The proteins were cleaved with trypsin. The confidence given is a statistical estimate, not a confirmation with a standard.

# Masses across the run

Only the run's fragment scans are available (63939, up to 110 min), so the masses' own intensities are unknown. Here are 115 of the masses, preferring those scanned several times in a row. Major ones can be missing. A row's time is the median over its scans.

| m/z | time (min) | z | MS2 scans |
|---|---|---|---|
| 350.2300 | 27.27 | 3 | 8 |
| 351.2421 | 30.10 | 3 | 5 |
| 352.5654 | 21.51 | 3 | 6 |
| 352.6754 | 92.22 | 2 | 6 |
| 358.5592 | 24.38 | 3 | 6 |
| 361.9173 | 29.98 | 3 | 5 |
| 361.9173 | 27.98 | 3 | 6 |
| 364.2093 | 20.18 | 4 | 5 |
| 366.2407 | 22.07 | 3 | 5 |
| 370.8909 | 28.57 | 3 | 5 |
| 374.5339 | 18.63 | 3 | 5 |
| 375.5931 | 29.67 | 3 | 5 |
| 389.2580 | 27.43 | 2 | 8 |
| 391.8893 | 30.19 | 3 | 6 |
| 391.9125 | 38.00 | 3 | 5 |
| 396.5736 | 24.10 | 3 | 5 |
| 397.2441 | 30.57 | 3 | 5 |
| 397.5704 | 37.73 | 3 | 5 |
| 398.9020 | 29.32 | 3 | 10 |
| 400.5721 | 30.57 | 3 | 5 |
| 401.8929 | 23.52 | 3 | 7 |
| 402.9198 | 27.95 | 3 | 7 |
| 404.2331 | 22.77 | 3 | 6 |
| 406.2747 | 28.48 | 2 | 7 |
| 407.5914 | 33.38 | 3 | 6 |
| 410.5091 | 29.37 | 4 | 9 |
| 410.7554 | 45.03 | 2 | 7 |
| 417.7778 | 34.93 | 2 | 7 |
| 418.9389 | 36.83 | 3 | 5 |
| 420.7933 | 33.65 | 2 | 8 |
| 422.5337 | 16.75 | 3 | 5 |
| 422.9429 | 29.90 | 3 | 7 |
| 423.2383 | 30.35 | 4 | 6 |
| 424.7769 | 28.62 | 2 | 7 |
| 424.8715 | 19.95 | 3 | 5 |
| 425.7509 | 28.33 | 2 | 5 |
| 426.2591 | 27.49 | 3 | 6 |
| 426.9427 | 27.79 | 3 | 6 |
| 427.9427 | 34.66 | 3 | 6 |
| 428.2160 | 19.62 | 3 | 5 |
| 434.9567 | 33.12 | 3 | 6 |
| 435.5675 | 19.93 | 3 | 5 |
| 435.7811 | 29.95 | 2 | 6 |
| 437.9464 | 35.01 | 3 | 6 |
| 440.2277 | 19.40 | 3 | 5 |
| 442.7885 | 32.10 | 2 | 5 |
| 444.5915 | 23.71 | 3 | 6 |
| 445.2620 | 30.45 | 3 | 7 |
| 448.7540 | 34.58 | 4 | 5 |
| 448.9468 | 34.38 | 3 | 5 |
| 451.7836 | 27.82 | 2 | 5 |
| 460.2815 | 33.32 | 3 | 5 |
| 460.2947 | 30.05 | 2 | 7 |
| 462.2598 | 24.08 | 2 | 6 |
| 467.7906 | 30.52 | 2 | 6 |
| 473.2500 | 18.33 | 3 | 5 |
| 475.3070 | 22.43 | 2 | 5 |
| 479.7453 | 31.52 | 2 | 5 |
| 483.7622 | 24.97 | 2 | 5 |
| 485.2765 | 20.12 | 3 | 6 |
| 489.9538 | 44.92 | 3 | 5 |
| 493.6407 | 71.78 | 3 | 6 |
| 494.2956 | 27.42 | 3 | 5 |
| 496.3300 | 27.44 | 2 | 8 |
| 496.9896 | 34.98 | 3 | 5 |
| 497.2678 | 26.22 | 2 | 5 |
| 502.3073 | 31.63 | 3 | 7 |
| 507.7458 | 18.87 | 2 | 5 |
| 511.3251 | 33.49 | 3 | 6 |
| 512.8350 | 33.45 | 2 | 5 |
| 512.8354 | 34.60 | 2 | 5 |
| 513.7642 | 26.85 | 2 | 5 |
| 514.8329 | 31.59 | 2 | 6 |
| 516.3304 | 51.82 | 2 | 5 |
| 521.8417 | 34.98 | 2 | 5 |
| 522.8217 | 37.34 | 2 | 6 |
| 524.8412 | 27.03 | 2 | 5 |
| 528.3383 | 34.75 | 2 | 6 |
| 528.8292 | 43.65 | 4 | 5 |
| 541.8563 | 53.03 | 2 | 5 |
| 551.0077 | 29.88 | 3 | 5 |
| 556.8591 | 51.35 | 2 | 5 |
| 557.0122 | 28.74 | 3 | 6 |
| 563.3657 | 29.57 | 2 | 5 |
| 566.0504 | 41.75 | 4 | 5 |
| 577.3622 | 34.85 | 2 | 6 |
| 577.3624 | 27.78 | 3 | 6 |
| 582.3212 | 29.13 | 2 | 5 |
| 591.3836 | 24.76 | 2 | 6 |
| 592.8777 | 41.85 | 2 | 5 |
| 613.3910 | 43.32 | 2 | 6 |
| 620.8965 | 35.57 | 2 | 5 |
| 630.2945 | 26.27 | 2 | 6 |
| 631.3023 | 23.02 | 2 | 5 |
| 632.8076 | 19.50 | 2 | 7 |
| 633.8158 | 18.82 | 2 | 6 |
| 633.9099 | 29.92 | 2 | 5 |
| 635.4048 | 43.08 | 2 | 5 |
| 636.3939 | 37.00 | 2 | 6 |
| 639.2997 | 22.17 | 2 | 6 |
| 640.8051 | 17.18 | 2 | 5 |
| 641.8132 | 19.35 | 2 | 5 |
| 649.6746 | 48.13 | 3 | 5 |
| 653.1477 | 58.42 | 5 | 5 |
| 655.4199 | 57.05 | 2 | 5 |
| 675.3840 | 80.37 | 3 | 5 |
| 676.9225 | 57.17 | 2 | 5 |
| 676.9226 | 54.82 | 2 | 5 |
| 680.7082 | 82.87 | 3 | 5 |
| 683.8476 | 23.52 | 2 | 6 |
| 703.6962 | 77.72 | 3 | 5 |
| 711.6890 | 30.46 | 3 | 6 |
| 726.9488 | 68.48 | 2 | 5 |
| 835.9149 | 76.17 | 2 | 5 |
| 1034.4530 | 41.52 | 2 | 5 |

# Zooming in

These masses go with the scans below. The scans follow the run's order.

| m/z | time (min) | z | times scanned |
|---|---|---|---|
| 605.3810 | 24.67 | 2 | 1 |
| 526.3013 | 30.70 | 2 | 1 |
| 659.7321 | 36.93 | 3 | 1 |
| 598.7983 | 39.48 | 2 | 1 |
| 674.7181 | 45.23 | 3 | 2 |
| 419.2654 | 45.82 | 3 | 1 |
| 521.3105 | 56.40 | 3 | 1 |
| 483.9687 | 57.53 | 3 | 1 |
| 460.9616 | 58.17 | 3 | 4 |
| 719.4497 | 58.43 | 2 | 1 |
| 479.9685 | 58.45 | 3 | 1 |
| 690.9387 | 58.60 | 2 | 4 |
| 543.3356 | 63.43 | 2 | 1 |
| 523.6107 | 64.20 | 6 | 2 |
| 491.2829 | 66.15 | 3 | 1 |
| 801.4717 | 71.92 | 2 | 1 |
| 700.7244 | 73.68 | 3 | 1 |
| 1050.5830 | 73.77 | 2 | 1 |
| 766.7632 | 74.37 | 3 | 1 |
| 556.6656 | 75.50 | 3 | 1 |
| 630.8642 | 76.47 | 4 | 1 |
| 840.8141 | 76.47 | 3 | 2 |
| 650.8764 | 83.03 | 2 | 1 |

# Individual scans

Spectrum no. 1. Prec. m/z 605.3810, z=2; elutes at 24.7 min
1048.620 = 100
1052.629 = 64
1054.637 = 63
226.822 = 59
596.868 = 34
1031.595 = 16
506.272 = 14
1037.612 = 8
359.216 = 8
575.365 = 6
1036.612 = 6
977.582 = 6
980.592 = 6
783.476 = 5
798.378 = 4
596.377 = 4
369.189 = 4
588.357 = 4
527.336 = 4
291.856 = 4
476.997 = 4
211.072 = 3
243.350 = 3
Putative peptide: no peptide assigned

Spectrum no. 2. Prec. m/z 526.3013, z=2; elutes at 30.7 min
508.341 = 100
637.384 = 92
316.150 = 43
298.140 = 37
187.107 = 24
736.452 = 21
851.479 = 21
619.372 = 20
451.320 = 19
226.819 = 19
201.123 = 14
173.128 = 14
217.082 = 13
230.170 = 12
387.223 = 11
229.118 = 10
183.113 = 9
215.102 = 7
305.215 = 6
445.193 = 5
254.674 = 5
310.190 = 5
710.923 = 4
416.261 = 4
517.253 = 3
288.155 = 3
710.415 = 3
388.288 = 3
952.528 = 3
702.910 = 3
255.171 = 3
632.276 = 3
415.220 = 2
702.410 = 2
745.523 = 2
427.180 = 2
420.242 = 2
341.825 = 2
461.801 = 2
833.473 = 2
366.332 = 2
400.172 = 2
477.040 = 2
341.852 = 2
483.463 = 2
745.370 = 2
Putative peptide: VTDVEGK[TMTpro]
Probability correct: 0.99
Labelled peaks:
mz,ion
451.320,y1+
508.341,y2+
637.384,y3+
736.452,y4+
851.479,y5+
952.528,y6+
201.123,b2+
316.150,b3+
415.220,b4+
619.372,y3-H2O+
833.473,y5-H2O+
183.113,b2-H2O+
298.140,b3-H2O+
173.128,a2+
288.155,a3+
387.223,a4+
187.107,int(DV-CO)
215.102,int(DV)
217.082,int(TD)
229.118,int(VE)
445.193,int(TDVE)
305.215,tag ion

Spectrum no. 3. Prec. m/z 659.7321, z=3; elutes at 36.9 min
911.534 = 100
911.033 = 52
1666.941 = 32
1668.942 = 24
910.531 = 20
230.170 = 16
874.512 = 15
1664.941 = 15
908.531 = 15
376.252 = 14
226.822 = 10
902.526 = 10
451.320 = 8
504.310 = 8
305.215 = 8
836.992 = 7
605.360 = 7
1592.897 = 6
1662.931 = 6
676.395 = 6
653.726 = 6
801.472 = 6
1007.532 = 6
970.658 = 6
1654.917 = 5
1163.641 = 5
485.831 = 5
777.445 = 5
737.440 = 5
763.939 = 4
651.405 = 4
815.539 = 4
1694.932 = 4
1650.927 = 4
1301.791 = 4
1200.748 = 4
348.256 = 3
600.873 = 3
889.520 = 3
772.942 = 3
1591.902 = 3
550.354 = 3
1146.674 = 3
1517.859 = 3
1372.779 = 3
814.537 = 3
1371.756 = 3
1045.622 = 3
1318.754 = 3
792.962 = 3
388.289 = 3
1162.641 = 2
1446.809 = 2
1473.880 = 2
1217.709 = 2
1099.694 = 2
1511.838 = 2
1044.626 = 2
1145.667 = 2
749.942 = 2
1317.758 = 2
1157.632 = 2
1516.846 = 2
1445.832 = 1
Putative peptide: [TMTpro]-AQTATTESK[TMTpro]K[TMTpro]
Probability correct: 0.99
Labelled peaks:
mz,ion
451.320,y1+
970.658,y3+
485.831,y3++
1099.694,y4+
550.354,y4++
1200.748,y5+
600.873,y5++
1301.791,y6+
651.405,y6++
1473.880,y8+
737.440,y8++
801.472,y9++
376.252,b1+
504.310,b2+
605.360,b3+
676.395,b4+
777.445,b5+
1007.532,b7+
763.939,b9++
792.962,y9-NH3++
348.256,a1+
653.726,p-H2O+++
305.215,tag ion

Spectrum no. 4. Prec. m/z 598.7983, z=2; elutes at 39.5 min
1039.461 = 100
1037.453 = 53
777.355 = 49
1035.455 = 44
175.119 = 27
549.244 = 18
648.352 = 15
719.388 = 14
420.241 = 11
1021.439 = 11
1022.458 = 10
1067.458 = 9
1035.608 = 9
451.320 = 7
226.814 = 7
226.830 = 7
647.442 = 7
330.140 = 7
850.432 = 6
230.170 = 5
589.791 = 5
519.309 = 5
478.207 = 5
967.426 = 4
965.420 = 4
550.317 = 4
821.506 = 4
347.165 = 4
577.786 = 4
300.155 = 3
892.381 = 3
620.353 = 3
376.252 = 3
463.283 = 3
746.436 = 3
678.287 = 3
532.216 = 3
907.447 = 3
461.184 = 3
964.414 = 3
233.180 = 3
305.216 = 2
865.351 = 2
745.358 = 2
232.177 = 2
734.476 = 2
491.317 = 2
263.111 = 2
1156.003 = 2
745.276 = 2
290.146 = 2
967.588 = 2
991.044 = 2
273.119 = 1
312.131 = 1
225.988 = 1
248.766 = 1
Putative peptide: [TMTpro]-DVEAMGDR
Probability correct: 0.99
Labelled peaks:
mz,ion
175.119,y1+
290.146,y2+
347.165,y3+
478.207,y4+
549.244,y5+
678.287,y6+
777.355,y7+
420.241,b1+
519.309,b2+
648.352,b3+
719.388,b4+
850.432,b5+
907.447,b6+
273.119,y2-NH3+
330.140,y3-NH3+
461.184,y4-NH3+
532.216,y5-NH3+
491.317,a2+
620.353,a3+
589.791,p-H2O++
300.155,int(VEA)
305.216,tag ion

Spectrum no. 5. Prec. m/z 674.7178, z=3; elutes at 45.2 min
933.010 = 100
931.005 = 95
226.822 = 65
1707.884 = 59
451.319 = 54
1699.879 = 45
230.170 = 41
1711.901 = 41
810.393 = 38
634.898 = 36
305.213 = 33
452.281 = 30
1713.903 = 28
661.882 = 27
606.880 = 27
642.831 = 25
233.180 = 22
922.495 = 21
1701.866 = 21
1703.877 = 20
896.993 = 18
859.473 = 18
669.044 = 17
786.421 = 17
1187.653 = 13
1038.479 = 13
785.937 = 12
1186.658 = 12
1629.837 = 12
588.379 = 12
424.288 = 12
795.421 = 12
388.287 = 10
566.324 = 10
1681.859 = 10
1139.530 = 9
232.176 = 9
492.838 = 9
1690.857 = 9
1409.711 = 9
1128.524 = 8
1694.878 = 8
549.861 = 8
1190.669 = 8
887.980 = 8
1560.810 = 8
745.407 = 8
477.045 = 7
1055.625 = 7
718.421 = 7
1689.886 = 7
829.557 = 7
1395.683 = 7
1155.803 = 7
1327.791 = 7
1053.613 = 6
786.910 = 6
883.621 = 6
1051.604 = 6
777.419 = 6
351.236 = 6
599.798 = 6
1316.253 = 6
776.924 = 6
Putative peptide: [TMTpro]-FNEDNNTK[TMTpro]K[TMTpro]
Probability correct: 0.99
Labelled peaks:
mz,ion
451.319,y1+
883.621,y2+
492.838,y3++
549.861,y4++
606.880,y5++
1327.791,y6+
785.937,y8++
452.281,b1+
566.324,b2+
810.393,b4+
1038.479,b6+
1139.530,b7+
786.421,b8++
776.924,y8-H2O++
777.419,b8-H2O++
424.288,a1+
669.044,p-NH3+++
305.213,tag ion

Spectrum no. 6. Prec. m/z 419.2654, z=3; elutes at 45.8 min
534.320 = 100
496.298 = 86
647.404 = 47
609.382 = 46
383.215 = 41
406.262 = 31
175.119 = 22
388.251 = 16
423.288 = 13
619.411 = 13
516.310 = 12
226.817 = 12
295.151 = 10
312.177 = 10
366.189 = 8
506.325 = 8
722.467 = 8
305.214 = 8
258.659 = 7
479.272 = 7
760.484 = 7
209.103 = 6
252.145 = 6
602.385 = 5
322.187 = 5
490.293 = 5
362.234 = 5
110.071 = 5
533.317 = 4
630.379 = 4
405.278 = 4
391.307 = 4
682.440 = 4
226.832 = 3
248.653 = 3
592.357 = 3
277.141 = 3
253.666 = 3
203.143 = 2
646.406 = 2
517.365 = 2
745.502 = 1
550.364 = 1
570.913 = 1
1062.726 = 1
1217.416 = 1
Putative peptide: [TMTpro]-TQIIIAHR
Probability correct: 0.90
Next best: [TMTpro]-TQLIIAHR (prob. 0.05)
These differ only by I and L, which have the same mass.
Labelled peaks for the first candidate:
mz,ion
175.119,y1+
312.177,y2+
383.215,y3+
496.298,y4+
248.653,y4++
609.382,y5+
722.467,y6+
406.262,b1+
534.320,b2+
647.404,b3+
760.484,b4+
295.151,y2-NH3+
366.189,y3-NH3+
479.272,y4-NH3+
592.357,y5-NH3+
516.310,b2-H2O+
630.379,b3-NH3+
506.325,a2+
619.411,a3+
209.103,int(AH)
322.187,int(IAH)
110.071,Imm-H
305.214,tag ion

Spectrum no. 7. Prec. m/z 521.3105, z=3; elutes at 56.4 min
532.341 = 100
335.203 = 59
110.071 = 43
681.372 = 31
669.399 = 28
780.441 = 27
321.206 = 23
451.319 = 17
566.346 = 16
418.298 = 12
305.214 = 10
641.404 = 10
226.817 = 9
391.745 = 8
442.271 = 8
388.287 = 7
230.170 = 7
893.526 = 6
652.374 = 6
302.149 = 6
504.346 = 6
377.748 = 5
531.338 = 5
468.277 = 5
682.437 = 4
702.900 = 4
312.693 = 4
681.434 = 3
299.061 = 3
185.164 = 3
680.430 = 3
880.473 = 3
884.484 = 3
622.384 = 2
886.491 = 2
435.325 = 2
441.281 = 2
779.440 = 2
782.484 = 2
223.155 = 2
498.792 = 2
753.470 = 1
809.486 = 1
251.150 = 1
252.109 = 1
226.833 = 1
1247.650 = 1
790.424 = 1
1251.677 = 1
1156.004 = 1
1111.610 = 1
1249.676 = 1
Putative peptide: [TMTpro]-LNHLVDDK[TMTpro]
Probability correct: 0.99
Labelled peaks:
mz,ion
451.319,y1+
566.346,y2+
681.372,y3+
780.441,y4+
893.526,y5+
418.298,b1+
532.341,b2+
669.399,b3+
335.203,b3++
782.484,b4+
391.745,b4++
441.281,b5++
498.792,b6++
1111.610,b7+
652.374,b3-NH3+
504.346,a2+
641.404,a3+
223.155,int(HL-CO)
251.150,int(HL)
252.109,int(NH)
110.071,Imm-H
305.214,tag ion

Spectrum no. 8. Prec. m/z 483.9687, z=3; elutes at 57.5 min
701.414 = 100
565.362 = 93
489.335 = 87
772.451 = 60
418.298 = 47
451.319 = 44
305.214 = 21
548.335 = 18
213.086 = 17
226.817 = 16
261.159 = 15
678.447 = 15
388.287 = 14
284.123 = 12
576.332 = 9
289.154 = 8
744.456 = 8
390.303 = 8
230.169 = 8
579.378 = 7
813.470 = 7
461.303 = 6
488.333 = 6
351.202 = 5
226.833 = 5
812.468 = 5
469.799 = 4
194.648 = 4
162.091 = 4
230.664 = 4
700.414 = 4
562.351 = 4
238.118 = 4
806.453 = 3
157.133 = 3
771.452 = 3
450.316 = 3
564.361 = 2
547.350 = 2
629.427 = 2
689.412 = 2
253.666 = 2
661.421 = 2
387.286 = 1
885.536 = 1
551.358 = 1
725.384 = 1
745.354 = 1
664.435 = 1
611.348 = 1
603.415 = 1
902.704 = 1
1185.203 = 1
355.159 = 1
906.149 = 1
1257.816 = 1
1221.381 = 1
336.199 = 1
Putative peptide: [TMTpro]-IAPDAINK[TMTpro]
Probability correct: 0.99
Labelled peaks:
mz,ion
451.319,y1+
565.362,y2+
678.447,y3+
418.298,b1+
489.335,b2+
701.414,b4+
772.451,b5+
885.536,b6+
547.350,y2-H2O+
548.335,y2-NH3+
661.421,y3-NH3+
390.303,a1+
744.456,a5+
213.086,int(PD)
284.123,int(APD)
355.159,int(APDA)
305.214,tag ion

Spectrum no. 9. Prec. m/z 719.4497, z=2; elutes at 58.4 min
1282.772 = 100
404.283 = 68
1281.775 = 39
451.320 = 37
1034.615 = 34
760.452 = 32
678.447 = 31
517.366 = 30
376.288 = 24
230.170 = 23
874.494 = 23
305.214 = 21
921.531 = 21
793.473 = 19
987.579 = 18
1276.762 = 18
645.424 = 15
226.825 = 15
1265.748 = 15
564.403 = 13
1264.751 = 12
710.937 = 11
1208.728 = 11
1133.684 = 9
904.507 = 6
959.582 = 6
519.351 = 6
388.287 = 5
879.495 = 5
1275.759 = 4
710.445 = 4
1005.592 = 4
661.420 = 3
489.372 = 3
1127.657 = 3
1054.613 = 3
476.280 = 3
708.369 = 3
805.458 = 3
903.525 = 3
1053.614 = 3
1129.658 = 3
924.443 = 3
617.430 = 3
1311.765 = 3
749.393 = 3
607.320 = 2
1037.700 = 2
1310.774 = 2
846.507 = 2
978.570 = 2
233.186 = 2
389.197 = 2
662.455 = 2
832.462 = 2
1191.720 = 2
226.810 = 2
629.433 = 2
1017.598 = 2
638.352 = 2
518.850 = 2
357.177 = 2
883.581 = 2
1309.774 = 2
Putative peptide: [TMTpro]-VIQDNLK[TMTpro]
Probability correct: 0.99
Labelled peaks:
mz,ion
451.320,y1+
564.403,y2+
678.447,y3+
793.473,y4+
921.531,y5+
1034.615,y6+
404.283,b1+
517.366,b2+
645.424,b3+
760.452,b4+
874.494,b5+
987.579,b6+
661.420,y3-NH3+
903.525,y5-H2O+
904.507,y5-NH3+
1017.598,y6-NH3+
376.288,a1+
489.372,a2+
617.430,a3+
959.582,a6+
710.445,p-H2O++
710.937,p-NH3++
357.177,int(IQD)
305.214,tag ion
Probably co-isolated: [TMTpro]-GNMTSEMDGAIAYGHPGK[TMTpro]K[TMTpro]/4 at m/z 719.88, with b2+ 476.280, b3+ 607.320, b4+ 708.369, b6+ 924.443, y4+ 1037.700

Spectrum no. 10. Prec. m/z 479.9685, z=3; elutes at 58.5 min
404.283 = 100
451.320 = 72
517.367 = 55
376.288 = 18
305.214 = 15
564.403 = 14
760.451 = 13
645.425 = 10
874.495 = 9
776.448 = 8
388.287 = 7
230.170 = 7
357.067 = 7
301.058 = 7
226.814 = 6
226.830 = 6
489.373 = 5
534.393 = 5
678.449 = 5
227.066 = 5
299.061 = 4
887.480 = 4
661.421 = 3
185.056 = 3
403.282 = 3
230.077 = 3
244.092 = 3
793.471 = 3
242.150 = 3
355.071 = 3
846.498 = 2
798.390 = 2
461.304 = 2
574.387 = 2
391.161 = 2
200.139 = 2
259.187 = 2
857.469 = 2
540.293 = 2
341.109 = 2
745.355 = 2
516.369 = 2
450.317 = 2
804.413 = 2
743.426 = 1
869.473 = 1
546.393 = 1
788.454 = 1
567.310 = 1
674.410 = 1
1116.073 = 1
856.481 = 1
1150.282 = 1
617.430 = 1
Same neutral mass as scan 9, in a different charge state and at about the same time. Shared peaks include scan 9's b2+, b3+, b4+, b5+, y1+, y2+, y3+ and y4+.
Putative peptide: [TMTpro]-VIQDNLK[TMTpro]
Probability correct: 0.99
Labelled peaks:
mz,ion
451.320,y1+
564.403,y2+
678.449,y3+
793.471,y4+
404.283,b1+
517.367,b2+
645.425,b3+
760.451,b4+
874.495,b5+
546.393,y2-H2O+
661.421,y3-NH3+
776.448,y4-NH3+
743.426,b4-NH3+
856.481,b5-H2O+
857.469,b5-NH3+
376.288,a1+
489.373,a2+
617.430,a3+
846.498,a5+
230.077,int(DN)
242.150,int(IQ)
244.092,int(QD)
305.214,tag ion

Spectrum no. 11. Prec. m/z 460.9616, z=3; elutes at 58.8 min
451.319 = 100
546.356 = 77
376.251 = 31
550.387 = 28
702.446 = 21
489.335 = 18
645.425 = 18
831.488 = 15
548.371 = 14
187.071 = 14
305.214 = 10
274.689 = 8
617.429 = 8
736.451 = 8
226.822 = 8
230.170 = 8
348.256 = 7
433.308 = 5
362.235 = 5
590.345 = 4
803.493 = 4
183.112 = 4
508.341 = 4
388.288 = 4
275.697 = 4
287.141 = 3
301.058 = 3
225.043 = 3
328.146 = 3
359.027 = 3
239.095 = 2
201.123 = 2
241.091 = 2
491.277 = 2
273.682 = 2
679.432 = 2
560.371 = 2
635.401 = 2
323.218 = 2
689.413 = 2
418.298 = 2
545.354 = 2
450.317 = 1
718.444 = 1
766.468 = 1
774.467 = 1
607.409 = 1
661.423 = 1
Putative peptide: [TMTpro]-ALGVGEVK[TMTpro]
Probability correct: 0.99
Labelled peaks:
mz,ion
451.319,y1+
550.387,y2+
275.697,y2++
679.432,y3+
736.451,y4+
376.251,b1+
489.335,b2+
546.356,b3+
645.425,b4+
702.446,b5+
831.488,b6+
433.308,y1-H2O+
661.423,y3-H2O+
718.444,y4-H2O+
348.256,a1+
617.429,a4+
803.493,a6+
187.071,int(GE)
305.214,tag ion

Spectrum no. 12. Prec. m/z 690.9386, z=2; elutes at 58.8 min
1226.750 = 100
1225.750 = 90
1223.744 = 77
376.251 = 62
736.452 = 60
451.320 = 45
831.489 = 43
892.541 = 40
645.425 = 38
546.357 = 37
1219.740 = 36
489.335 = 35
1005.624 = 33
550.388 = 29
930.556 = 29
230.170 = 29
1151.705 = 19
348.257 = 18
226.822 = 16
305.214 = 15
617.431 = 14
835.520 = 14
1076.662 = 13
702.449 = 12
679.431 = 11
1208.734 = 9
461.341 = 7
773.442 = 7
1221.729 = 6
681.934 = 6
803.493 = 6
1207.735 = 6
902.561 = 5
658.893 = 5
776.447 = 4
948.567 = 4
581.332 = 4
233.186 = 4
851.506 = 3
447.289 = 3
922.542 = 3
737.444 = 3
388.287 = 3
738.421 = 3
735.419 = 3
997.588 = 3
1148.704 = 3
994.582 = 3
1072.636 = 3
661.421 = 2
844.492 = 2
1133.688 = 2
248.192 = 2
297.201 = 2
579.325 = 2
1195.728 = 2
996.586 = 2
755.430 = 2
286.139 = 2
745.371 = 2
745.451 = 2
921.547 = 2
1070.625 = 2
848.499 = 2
The same neutral mass as scan 11, at another charge and at about the same time. Recurring here: that scan's b3+, b4+, b5+, b6+, y1+, y2+, y3+ and y4+.
Putative peptide: [TMTpro]-ALGVGEVK[TMTpro]
Probability correct: 0.99
Labelled peaks:
mz,ion
451.320,y1+
550.388,y2+
679.431,y3+
736.452,y4+
835.520,y5+
892.541,y6+
1005.624,y7+
376.251,b1+
489.335,b2+
546.357,b3+
645.425,b4+
702.449,b5+
831.489,b6+
930.556,b7+
661.421,y3-H2O+
348.257,a1+
461.341,a2+
617.431,a4+
803.493,a6+
902.561,a7+
681.934,p-H2O++
286.139,int(VGE)
305.214,tag ion

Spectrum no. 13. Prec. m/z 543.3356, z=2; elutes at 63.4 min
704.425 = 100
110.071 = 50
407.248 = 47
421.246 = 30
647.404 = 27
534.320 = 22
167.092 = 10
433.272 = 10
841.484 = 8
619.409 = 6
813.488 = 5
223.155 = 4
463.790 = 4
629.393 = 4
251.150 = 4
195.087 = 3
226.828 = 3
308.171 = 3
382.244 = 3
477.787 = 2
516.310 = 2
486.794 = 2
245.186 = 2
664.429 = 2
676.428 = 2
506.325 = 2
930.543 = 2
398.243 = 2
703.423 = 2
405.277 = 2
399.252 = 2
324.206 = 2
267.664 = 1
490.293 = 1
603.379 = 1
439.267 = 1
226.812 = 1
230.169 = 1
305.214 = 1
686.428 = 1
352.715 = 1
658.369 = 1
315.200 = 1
Putative peptide: [TMTpro]-QTLGHIL
Probability correct: 0.99
Labelled peaks:
mz,ion
245.186,y2+
382.244,y3+
439.267,y4+
433.272,b1+
534.320,b2+
647.404,b3+
704.425,b4+
841.484,b5+
421.246,b5++
477.787,b6++
516.310,b2-H2O+
629.393,b3-H2O+
405.277,a1+
506.325,a2+
619.409,a3+
676.428,a4+
813.488,a5+
167.092,int(GH-CO)
195.087,int(GH)
223.155,int(HI-CO)
251.150,int(HI)
308.171,int(LGH)
110.071,Imm-H
305.214,tag ion

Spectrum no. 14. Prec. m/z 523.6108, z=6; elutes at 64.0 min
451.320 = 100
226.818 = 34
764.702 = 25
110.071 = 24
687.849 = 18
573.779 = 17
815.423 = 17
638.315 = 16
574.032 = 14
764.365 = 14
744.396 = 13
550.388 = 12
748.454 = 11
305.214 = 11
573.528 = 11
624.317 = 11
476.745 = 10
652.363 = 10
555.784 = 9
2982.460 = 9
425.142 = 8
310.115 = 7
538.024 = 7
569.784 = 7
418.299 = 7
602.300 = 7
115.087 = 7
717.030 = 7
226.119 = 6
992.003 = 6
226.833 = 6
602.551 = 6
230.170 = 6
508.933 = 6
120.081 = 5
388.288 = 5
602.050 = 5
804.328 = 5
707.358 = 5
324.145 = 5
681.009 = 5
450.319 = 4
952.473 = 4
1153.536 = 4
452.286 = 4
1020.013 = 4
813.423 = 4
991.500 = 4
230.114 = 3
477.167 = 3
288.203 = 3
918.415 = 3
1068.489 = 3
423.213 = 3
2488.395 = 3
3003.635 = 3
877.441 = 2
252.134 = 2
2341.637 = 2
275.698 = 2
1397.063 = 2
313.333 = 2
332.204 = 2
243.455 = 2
Putative peptide: [TMTpro]-FEAYHWHVIHEIDGHDPQAVK[TMTpro]
Probability correct: 0.99
Labelled peaks:
mz,ion
451.320,y1+
550.388,y2+
275.698,y2++
452.286,b1+
652.363,b3+
815.423,b4+
952.473,b5+
476.745,b5++
569.784,b6++
638.315,b7++
687.849,b8++
744.396,b9++
877.441,b11++
991.500,b13++
1020.013,b14++
764.365,b16+++
226.119,int(PQ)
310.115,int(DGH)
324.145,int(HW)
423.213,int(WHV)
425.142,int(DGHD)
110.071,Imm-H
120.081,Imm-F
305.214,tag ion
764.702,b16+++ isotope
992.003,b13++ isotope

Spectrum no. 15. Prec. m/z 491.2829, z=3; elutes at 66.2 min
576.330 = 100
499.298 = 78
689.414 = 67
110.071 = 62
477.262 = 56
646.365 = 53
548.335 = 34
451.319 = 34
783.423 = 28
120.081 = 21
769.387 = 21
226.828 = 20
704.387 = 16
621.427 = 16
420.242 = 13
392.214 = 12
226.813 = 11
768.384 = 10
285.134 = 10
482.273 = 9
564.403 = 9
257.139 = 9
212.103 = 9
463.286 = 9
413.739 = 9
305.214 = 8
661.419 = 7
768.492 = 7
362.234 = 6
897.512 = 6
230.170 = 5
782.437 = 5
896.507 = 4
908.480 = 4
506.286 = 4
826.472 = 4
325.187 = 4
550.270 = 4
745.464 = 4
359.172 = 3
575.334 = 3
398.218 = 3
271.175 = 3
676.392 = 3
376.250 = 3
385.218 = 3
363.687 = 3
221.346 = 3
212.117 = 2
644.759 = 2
Putative peptide: [TMTpro]-DGVIHFPNIR
Probability correct: 0.99
Labelled peaks:
mz,ion
499.298,y4+
646.365,y5+
783.423,y6+
392.214,y6++
896.507,y7+
420.242,b1+
477.262,b2+
576.330,b3+
689.414,b4+
826.472,b5+
413.739,b5++
271.175,y2-NH3+
385.218,y3-NH3+
482.273,y4-NH3+
548.335,a3+
661.419,a4+
212.103,int(PN)
257.139,int(HF-CO)
285.134,int(HF)
325.187,int(PNI)
359.172,int(FPN)
398.218,int(IHF)
110.071,Imm-H
120.081,Imm-F
305.214,tag ion
Probably co-isolated: [TMTpro]-DGVQFGLK[TMTpro]/3 at m/z 491.30, with y1+ 451.319, y2+ 564.403, y3+ 621.427, b4+ 704.387, y4+ 768.492, b6+ 908.480

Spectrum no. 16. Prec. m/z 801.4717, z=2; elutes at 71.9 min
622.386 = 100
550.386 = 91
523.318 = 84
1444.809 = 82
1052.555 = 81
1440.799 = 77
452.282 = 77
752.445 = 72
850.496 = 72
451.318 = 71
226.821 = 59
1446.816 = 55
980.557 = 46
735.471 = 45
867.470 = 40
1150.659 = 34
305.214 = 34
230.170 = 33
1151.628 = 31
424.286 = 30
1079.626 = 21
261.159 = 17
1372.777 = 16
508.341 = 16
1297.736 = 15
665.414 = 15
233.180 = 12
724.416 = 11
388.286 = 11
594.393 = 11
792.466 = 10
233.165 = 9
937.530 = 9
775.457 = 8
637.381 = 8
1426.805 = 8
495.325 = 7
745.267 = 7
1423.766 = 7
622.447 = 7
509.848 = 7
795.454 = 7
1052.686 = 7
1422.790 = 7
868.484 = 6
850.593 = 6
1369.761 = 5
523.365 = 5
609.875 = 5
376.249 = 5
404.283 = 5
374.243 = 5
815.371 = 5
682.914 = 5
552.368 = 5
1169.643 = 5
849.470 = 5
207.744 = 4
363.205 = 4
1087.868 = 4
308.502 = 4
Putative peptide: [TMTpro]-FAVIDSDVK[TMTpro]
Probability correct: 0.99
Labelled peaks:
mz,ion
451.318,y1+
550.386,y2+
665.414,y3+
752.445,y4+
867.470,y5+
980.557,y6+
1079.626,y7+
1150.659,y8+
452.282,b1+
523.318,b2+
622.386,b3+
735.471,b4+
850.496,b5+
937.530,b6+
1052.555,b7+
1151.628,b8+
424.286,a1+
495.325,a2+
594.393,a3+
792.466,p-H2O++
305.214,tag ion

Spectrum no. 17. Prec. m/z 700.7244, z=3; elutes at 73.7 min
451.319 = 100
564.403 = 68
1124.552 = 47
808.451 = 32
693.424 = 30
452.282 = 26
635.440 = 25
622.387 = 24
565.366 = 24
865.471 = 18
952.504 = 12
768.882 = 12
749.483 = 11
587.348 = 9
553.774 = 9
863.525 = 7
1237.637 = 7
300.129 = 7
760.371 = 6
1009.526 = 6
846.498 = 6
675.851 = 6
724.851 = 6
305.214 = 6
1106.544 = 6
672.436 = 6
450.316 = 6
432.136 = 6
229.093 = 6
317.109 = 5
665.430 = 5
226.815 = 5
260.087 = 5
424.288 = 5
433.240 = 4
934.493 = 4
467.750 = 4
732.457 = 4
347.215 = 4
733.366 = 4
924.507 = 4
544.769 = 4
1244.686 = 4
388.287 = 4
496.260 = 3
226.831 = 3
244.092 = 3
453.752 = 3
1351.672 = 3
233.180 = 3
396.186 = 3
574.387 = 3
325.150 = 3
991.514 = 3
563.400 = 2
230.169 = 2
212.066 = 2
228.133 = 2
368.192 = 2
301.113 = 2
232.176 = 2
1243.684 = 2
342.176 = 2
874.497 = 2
Putative peptide: [TMTpro]-FLGADGSGDLNNAIK[TMTpro]
Probability correct: 0.99
Labelled peaks:
mz,ion
451.319,y1+
564.403,y2+
635.440,y3+
749.483,y4+
863.525,y5+
452.282,b1+
565.366,b2+
622.387,b3+
693.424,b4+
808.451,b5+
865.471,b6+
952.504,b7+
1009.526,b8+
1124.552,b9+
1237.637,b10+
1351.672,b11+
732.457,y4-NH3+
846.498,y5-NH3+
934.493,b7-H2O+
991.514,b8-H2O+
1106.544,b9-H2O+
424.288,a1+
665.430,a4+
924.507,a7+
228.133,int(LN)
229.093,int(NN)
244.092,int(GAD)
260.087,int(DGS)
300.129,int(NNA)
301.113,int(GADG)
317.109,int(DGSG)
342.176,int(LNN)
305.214,tag ion

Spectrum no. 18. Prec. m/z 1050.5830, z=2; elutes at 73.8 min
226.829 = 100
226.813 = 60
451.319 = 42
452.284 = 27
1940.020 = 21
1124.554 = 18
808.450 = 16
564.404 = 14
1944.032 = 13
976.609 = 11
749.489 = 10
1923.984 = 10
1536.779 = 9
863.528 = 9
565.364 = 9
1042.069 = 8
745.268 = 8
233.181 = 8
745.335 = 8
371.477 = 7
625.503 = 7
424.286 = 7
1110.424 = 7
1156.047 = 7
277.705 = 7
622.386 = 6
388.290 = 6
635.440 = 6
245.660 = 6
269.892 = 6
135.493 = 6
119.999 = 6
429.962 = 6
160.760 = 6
The same neutral mass as scan 17, in a different charge state and at about the same time. Recurring here: scan 17's b3+, b5+, b9+, y1+, y2+, y3+, y4+ and y5+.
Putative peptide: [TMTpro]-FLGADGSGDLNNAIK[TMTpro]
Probability correct: 0.99
Labelled peaks:
mz,ion
451.319,y1+
564.404,y2+
635.440,y3+
749.489,y4+
863.528,y5+
976.609,y6+
452.284,b1+
565.364,b2+
622.386,b3+
808.450,b5+
1124.554,b9+
1536.779,b13+
424.286,a1+
1042.069,p-NH3++

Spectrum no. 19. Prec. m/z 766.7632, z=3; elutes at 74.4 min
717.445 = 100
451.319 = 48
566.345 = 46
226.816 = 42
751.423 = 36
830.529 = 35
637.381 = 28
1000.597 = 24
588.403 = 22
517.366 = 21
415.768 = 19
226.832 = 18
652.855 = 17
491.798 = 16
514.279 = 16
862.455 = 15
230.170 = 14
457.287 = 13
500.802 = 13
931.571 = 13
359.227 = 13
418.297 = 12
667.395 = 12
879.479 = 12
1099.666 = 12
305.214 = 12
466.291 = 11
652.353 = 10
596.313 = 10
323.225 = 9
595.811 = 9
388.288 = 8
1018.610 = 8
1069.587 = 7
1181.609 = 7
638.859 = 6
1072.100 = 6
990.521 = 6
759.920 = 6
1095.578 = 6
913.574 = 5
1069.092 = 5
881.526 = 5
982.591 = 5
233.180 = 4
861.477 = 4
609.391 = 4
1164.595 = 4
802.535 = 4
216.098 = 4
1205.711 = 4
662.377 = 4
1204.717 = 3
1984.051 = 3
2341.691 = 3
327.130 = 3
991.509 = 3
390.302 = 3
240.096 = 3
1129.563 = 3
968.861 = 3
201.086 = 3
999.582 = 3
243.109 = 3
Putative peptide: [TMTpro]-LVAEITSVSSQQNADK[TMTpro]
Probability correct: 0.99
Labelled peaks:
mz,ion
451.319,y1+
566.345,y2+
637.381,y3+
751.423,y4+
879.479,y5+
1181.609,y8+
418.297,b1+
517.366,b2+
588.403,b3+
717.445,b4+
830.529,b5+
931.571,b6+
1018.610,b7+
1204.717,b9+
861.477,y5-H2O+
862.455,y5-NH3+
990.521,y6-NH3+
913.574,b6-H2O+
1000.597,b7-H2O+
1099.666,b8-H2O+
390.302,a1+
802.535,a5+
201.086,int(AE)
216.098,int(SQ)
243.109,int(QN)
305.214,tag ion
1205.711,b9+ isotope

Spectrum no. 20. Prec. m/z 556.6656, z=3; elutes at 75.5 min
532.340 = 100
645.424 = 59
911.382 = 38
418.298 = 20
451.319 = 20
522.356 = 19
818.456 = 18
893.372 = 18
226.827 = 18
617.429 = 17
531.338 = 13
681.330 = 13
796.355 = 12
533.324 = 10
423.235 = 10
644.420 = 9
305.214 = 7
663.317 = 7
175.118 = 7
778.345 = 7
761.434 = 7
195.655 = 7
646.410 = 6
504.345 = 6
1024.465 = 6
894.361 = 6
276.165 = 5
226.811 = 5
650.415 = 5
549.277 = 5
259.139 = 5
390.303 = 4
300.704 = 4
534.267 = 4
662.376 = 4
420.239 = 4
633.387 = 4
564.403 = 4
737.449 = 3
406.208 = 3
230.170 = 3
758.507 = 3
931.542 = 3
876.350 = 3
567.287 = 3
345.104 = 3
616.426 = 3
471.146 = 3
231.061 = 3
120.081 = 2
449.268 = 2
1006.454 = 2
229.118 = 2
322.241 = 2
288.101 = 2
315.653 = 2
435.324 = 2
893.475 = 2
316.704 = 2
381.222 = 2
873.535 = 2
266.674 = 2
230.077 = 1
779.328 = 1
Putative peptide: [TMTpro]-DLLDGLSQAK[TMTpro]
Probability correct: 0.99
Labelled peaks:
mz,ion
451.319,y1+
522.356,y2+
650.415,y3+
737.449,y4+
420.239,b1+
533.324,b2+
646.410,b3+
761.434,b4+
818.456,b5+
931.542,b6+
504.345,y2-H2O+
633.387,y3-NH3+
305.214,tag ion

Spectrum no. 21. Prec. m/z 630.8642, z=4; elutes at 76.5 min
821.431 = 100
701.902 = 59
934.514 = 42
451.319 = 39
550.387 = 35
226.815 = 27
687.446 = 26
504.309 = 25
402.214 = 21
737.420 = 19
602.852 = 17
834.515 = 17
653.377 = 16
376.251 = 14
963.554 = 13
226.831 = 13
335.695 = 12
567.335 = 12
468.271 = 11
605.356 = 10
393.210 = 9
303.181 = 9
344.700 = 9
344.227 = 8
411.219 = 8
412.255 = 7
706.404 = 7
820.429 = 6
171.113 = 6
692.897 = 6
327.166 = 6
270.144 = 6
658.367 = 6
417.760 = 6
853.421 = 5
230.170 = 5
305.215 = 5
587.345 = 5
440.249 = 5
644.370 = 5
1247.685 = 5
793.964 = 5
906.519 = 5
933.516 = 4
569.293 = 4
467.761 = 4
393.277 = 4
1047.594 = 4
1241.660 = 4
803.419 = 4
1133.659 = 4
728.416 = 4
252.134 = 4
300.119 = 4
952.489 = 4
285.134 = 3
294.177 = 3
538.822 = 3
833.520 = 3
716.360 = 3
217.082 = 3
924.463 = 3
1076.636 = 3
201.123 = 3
Putative peptide: [TMTpro]-AQTTDIIAPTAGIEFHVK[TMTpro]
Probability correct: 0.99
Labelled peaks:
mz,ion
451.319,y1+
550.387,y2+
687.446,y3+
344.227,y3++
834.515,y4+
417.760,y4++
963.554,y5+
1076.636,y6+
538.822,y6++
1133.659,y7+
567.335,y7++
602.852,y8++
653.377,y9++
701.902,y10++
468.271,y10+++
737.420,y11++
793.964,y12++
376.251,b1+
504.309,b2+
605.356,b3+
706.404,b4+
821.431,b5+
934.514,b6+
1047.594,b7+
644.370,y9-H2O++
692.897,y10-H2O++
728.416,y11-H2O++
587.345,b3-H2O+
803.419,b5-H2O+
906.519,a6+
171.113,int(GI)
217.082,int(TD)
252.134,int(APT-H2O)
270.144,int(APT)
285.134,int(FH)
327.166,int(PTAG)
440.249,int(PTAGI)
569.293,int(PTAGIE)
305.215,tag ion

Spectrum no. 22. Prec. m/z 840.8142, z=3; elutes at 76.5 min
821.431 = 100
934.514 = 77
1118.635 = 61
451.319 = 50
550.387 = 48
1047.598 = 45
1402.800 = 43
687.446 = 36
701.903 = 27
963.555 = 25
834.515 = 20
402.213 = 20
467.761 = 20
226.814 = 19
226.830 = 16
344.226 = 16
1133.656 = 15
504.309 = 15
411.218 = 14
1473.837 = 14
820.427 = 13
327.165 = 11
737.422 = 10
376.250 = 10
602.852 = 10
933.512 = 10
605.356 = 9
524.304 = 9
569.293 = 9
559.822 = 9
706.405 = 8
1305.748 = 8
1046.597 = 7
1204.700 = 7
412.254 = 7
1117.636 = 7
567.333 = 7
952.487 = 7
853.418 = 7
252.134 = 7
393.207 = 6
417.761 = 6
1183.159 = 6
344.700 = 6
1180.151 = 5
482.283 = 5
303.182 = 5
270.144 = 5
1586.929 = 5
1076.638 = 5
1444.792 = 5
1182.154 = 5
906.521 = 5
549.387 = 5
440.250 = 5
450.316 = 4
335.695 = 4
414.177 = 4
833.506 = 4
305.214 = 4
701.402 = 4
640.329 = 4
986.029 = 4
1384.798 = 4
The same neutral mass as scan 21, in a different charge state and at about the same time. Recurring here: scan 21's y4++, y5+, y6+, y7+, y7++, y8++, y10++ and y11++.
Putative peptide: [TMTpro]-AQTTDIIAPTAGIEFHVK[TMTpro]
Probability correct: 0.99
Labelled peaks:
mz,ion
451.319,y1+
550.387,y2+
687.446,y3+
344.226,y3++
834.515,y4+
417.761,y4++
963.555,y5+
482.283,y5++
1076.638,y6+
1133.656,y7+
567.333,y7++
1204.700,y8+
602.852,y8++
1305.748,y9+
1402.800,y10+
701.903,y10++
1473.837,y11+
737.422,y11++
1586.929,y12+
376.250,b1+
504.309,b2+
605.356,b3+
706.405,b4+
821.431,b5+
934.514,b6+
1047.598,b7+
1118.635,b8+
1444.792,b12+
986.029,b16++
1384.798,y10-H2O+
906.521,a6+
252.134,int(APT-H2O)
270.144,int(APT)
327.165,int(PTAG)
414.177,int(EFH)
440.250,int(PTAGI)
569.293,int(PTAGIE)
305.214,tag ion

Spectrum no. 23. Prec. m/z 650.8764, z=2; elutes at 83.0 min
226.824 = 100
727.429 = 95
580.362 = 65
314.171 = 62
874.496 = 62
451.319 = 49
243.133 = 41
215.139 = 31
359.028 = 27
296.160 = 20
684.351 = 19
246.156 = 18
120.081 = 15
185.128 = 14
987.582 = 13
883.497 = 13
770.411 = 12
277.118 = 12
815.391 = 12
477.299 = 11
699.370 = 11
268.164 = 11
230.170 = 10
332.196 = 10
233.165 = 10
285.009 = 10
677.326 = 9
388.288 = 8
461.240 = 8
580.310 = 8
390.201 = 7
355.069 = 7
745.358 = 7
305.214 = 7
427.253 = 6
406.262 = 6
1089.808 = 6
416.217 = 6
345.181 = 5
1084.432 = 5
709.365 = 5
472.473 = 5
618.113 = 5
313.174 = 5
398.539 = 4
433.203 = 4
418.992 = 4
Putative peptide: ELALFFEK[TMTpro]
Probability correct: 0.99
Labelled peaks:
mz,ion
451.319,y1+
580.362,y2+
727.429,y3+
874.496,y4+
987.582,y5+
243.133,b2+
314.171,b3+
427.253,b4+
296.160,b3-H2O+
215.139,a2+
185.128,int(LA)
277.118,int(FE)
332.196,int(ALF)
120.081,Imm-F
305.214,tag ion

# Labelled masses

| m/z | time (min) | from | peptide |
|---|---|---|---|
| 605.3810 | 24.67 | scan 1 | unknown |
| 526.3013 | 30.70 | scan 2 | VTDVEGK[TMTpro] |
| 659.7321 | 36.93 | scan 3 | [TMTpro]-AQTATTESK[TMTpro]K[TMTpro] |
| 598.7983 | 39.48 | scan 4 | [TMTpro]-DVEAMGDR |
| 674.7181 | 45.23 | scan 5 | [TMTpro]-FNEDNNTK[TMTpro]K[TMTpro] |
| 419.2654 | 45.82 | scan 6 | [TMTpro]-TQIIIAHR |
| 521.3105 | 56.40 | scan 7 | [TMTpro]-LNHLVDDK[TMTpro] |
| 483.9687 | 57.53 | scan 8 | [TMTpro]-IAPDAINK[TMTpro] |
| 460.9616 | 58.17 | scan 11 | [TMTpro]-ALGVGEVK[TMTpro] |
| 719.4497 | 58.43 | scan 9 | [TMTpro]-VIQDNLK[TMTpro] |
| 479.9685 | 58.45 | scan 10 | [TMTpro]-VIQDNLK[TMTpro] |
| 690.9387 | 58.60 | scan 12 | [TMTpro]-ALGVGEVK[TMTpro] |
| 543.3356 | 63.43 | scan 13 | [TMTpro]-QTLGHIL |
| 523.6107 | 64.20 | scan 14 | [TMTpro]-FEAYHWHVIHEIDGHDPQAVK[TMTpro] |
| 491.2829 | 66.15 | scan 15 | [TMTpro]-DGVIHFPNIR |
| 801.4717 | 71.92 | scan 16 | [TMTpro]-FAVIDSDVK[TMTpro] |
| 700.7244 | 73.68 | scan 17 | [TMTpro]-FLGADGSGDLNNAIK[TMTpro] |
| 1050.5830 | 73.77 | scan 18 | [TMTpro]-FLGADGSGDLNNAIK[TMTpro] |
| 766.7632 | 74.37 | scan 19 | [TMTpro]-LVAEITSVSSQQNADK[TMTpro] |
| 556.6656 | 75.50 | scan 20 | [TMTpro]-DLLDGLSQAK[TMTpro] |
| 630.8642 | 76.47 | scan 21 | [TMTpro]-AQTTDIIAPTAGIEFHVK[TMTpro] |
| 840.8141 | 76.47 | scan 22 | [TMTpro]-AQTTDIIAPTAGIEFHVK[TMTpro] |
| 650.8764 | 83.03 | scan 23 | ELALFFEK[TMTpro] |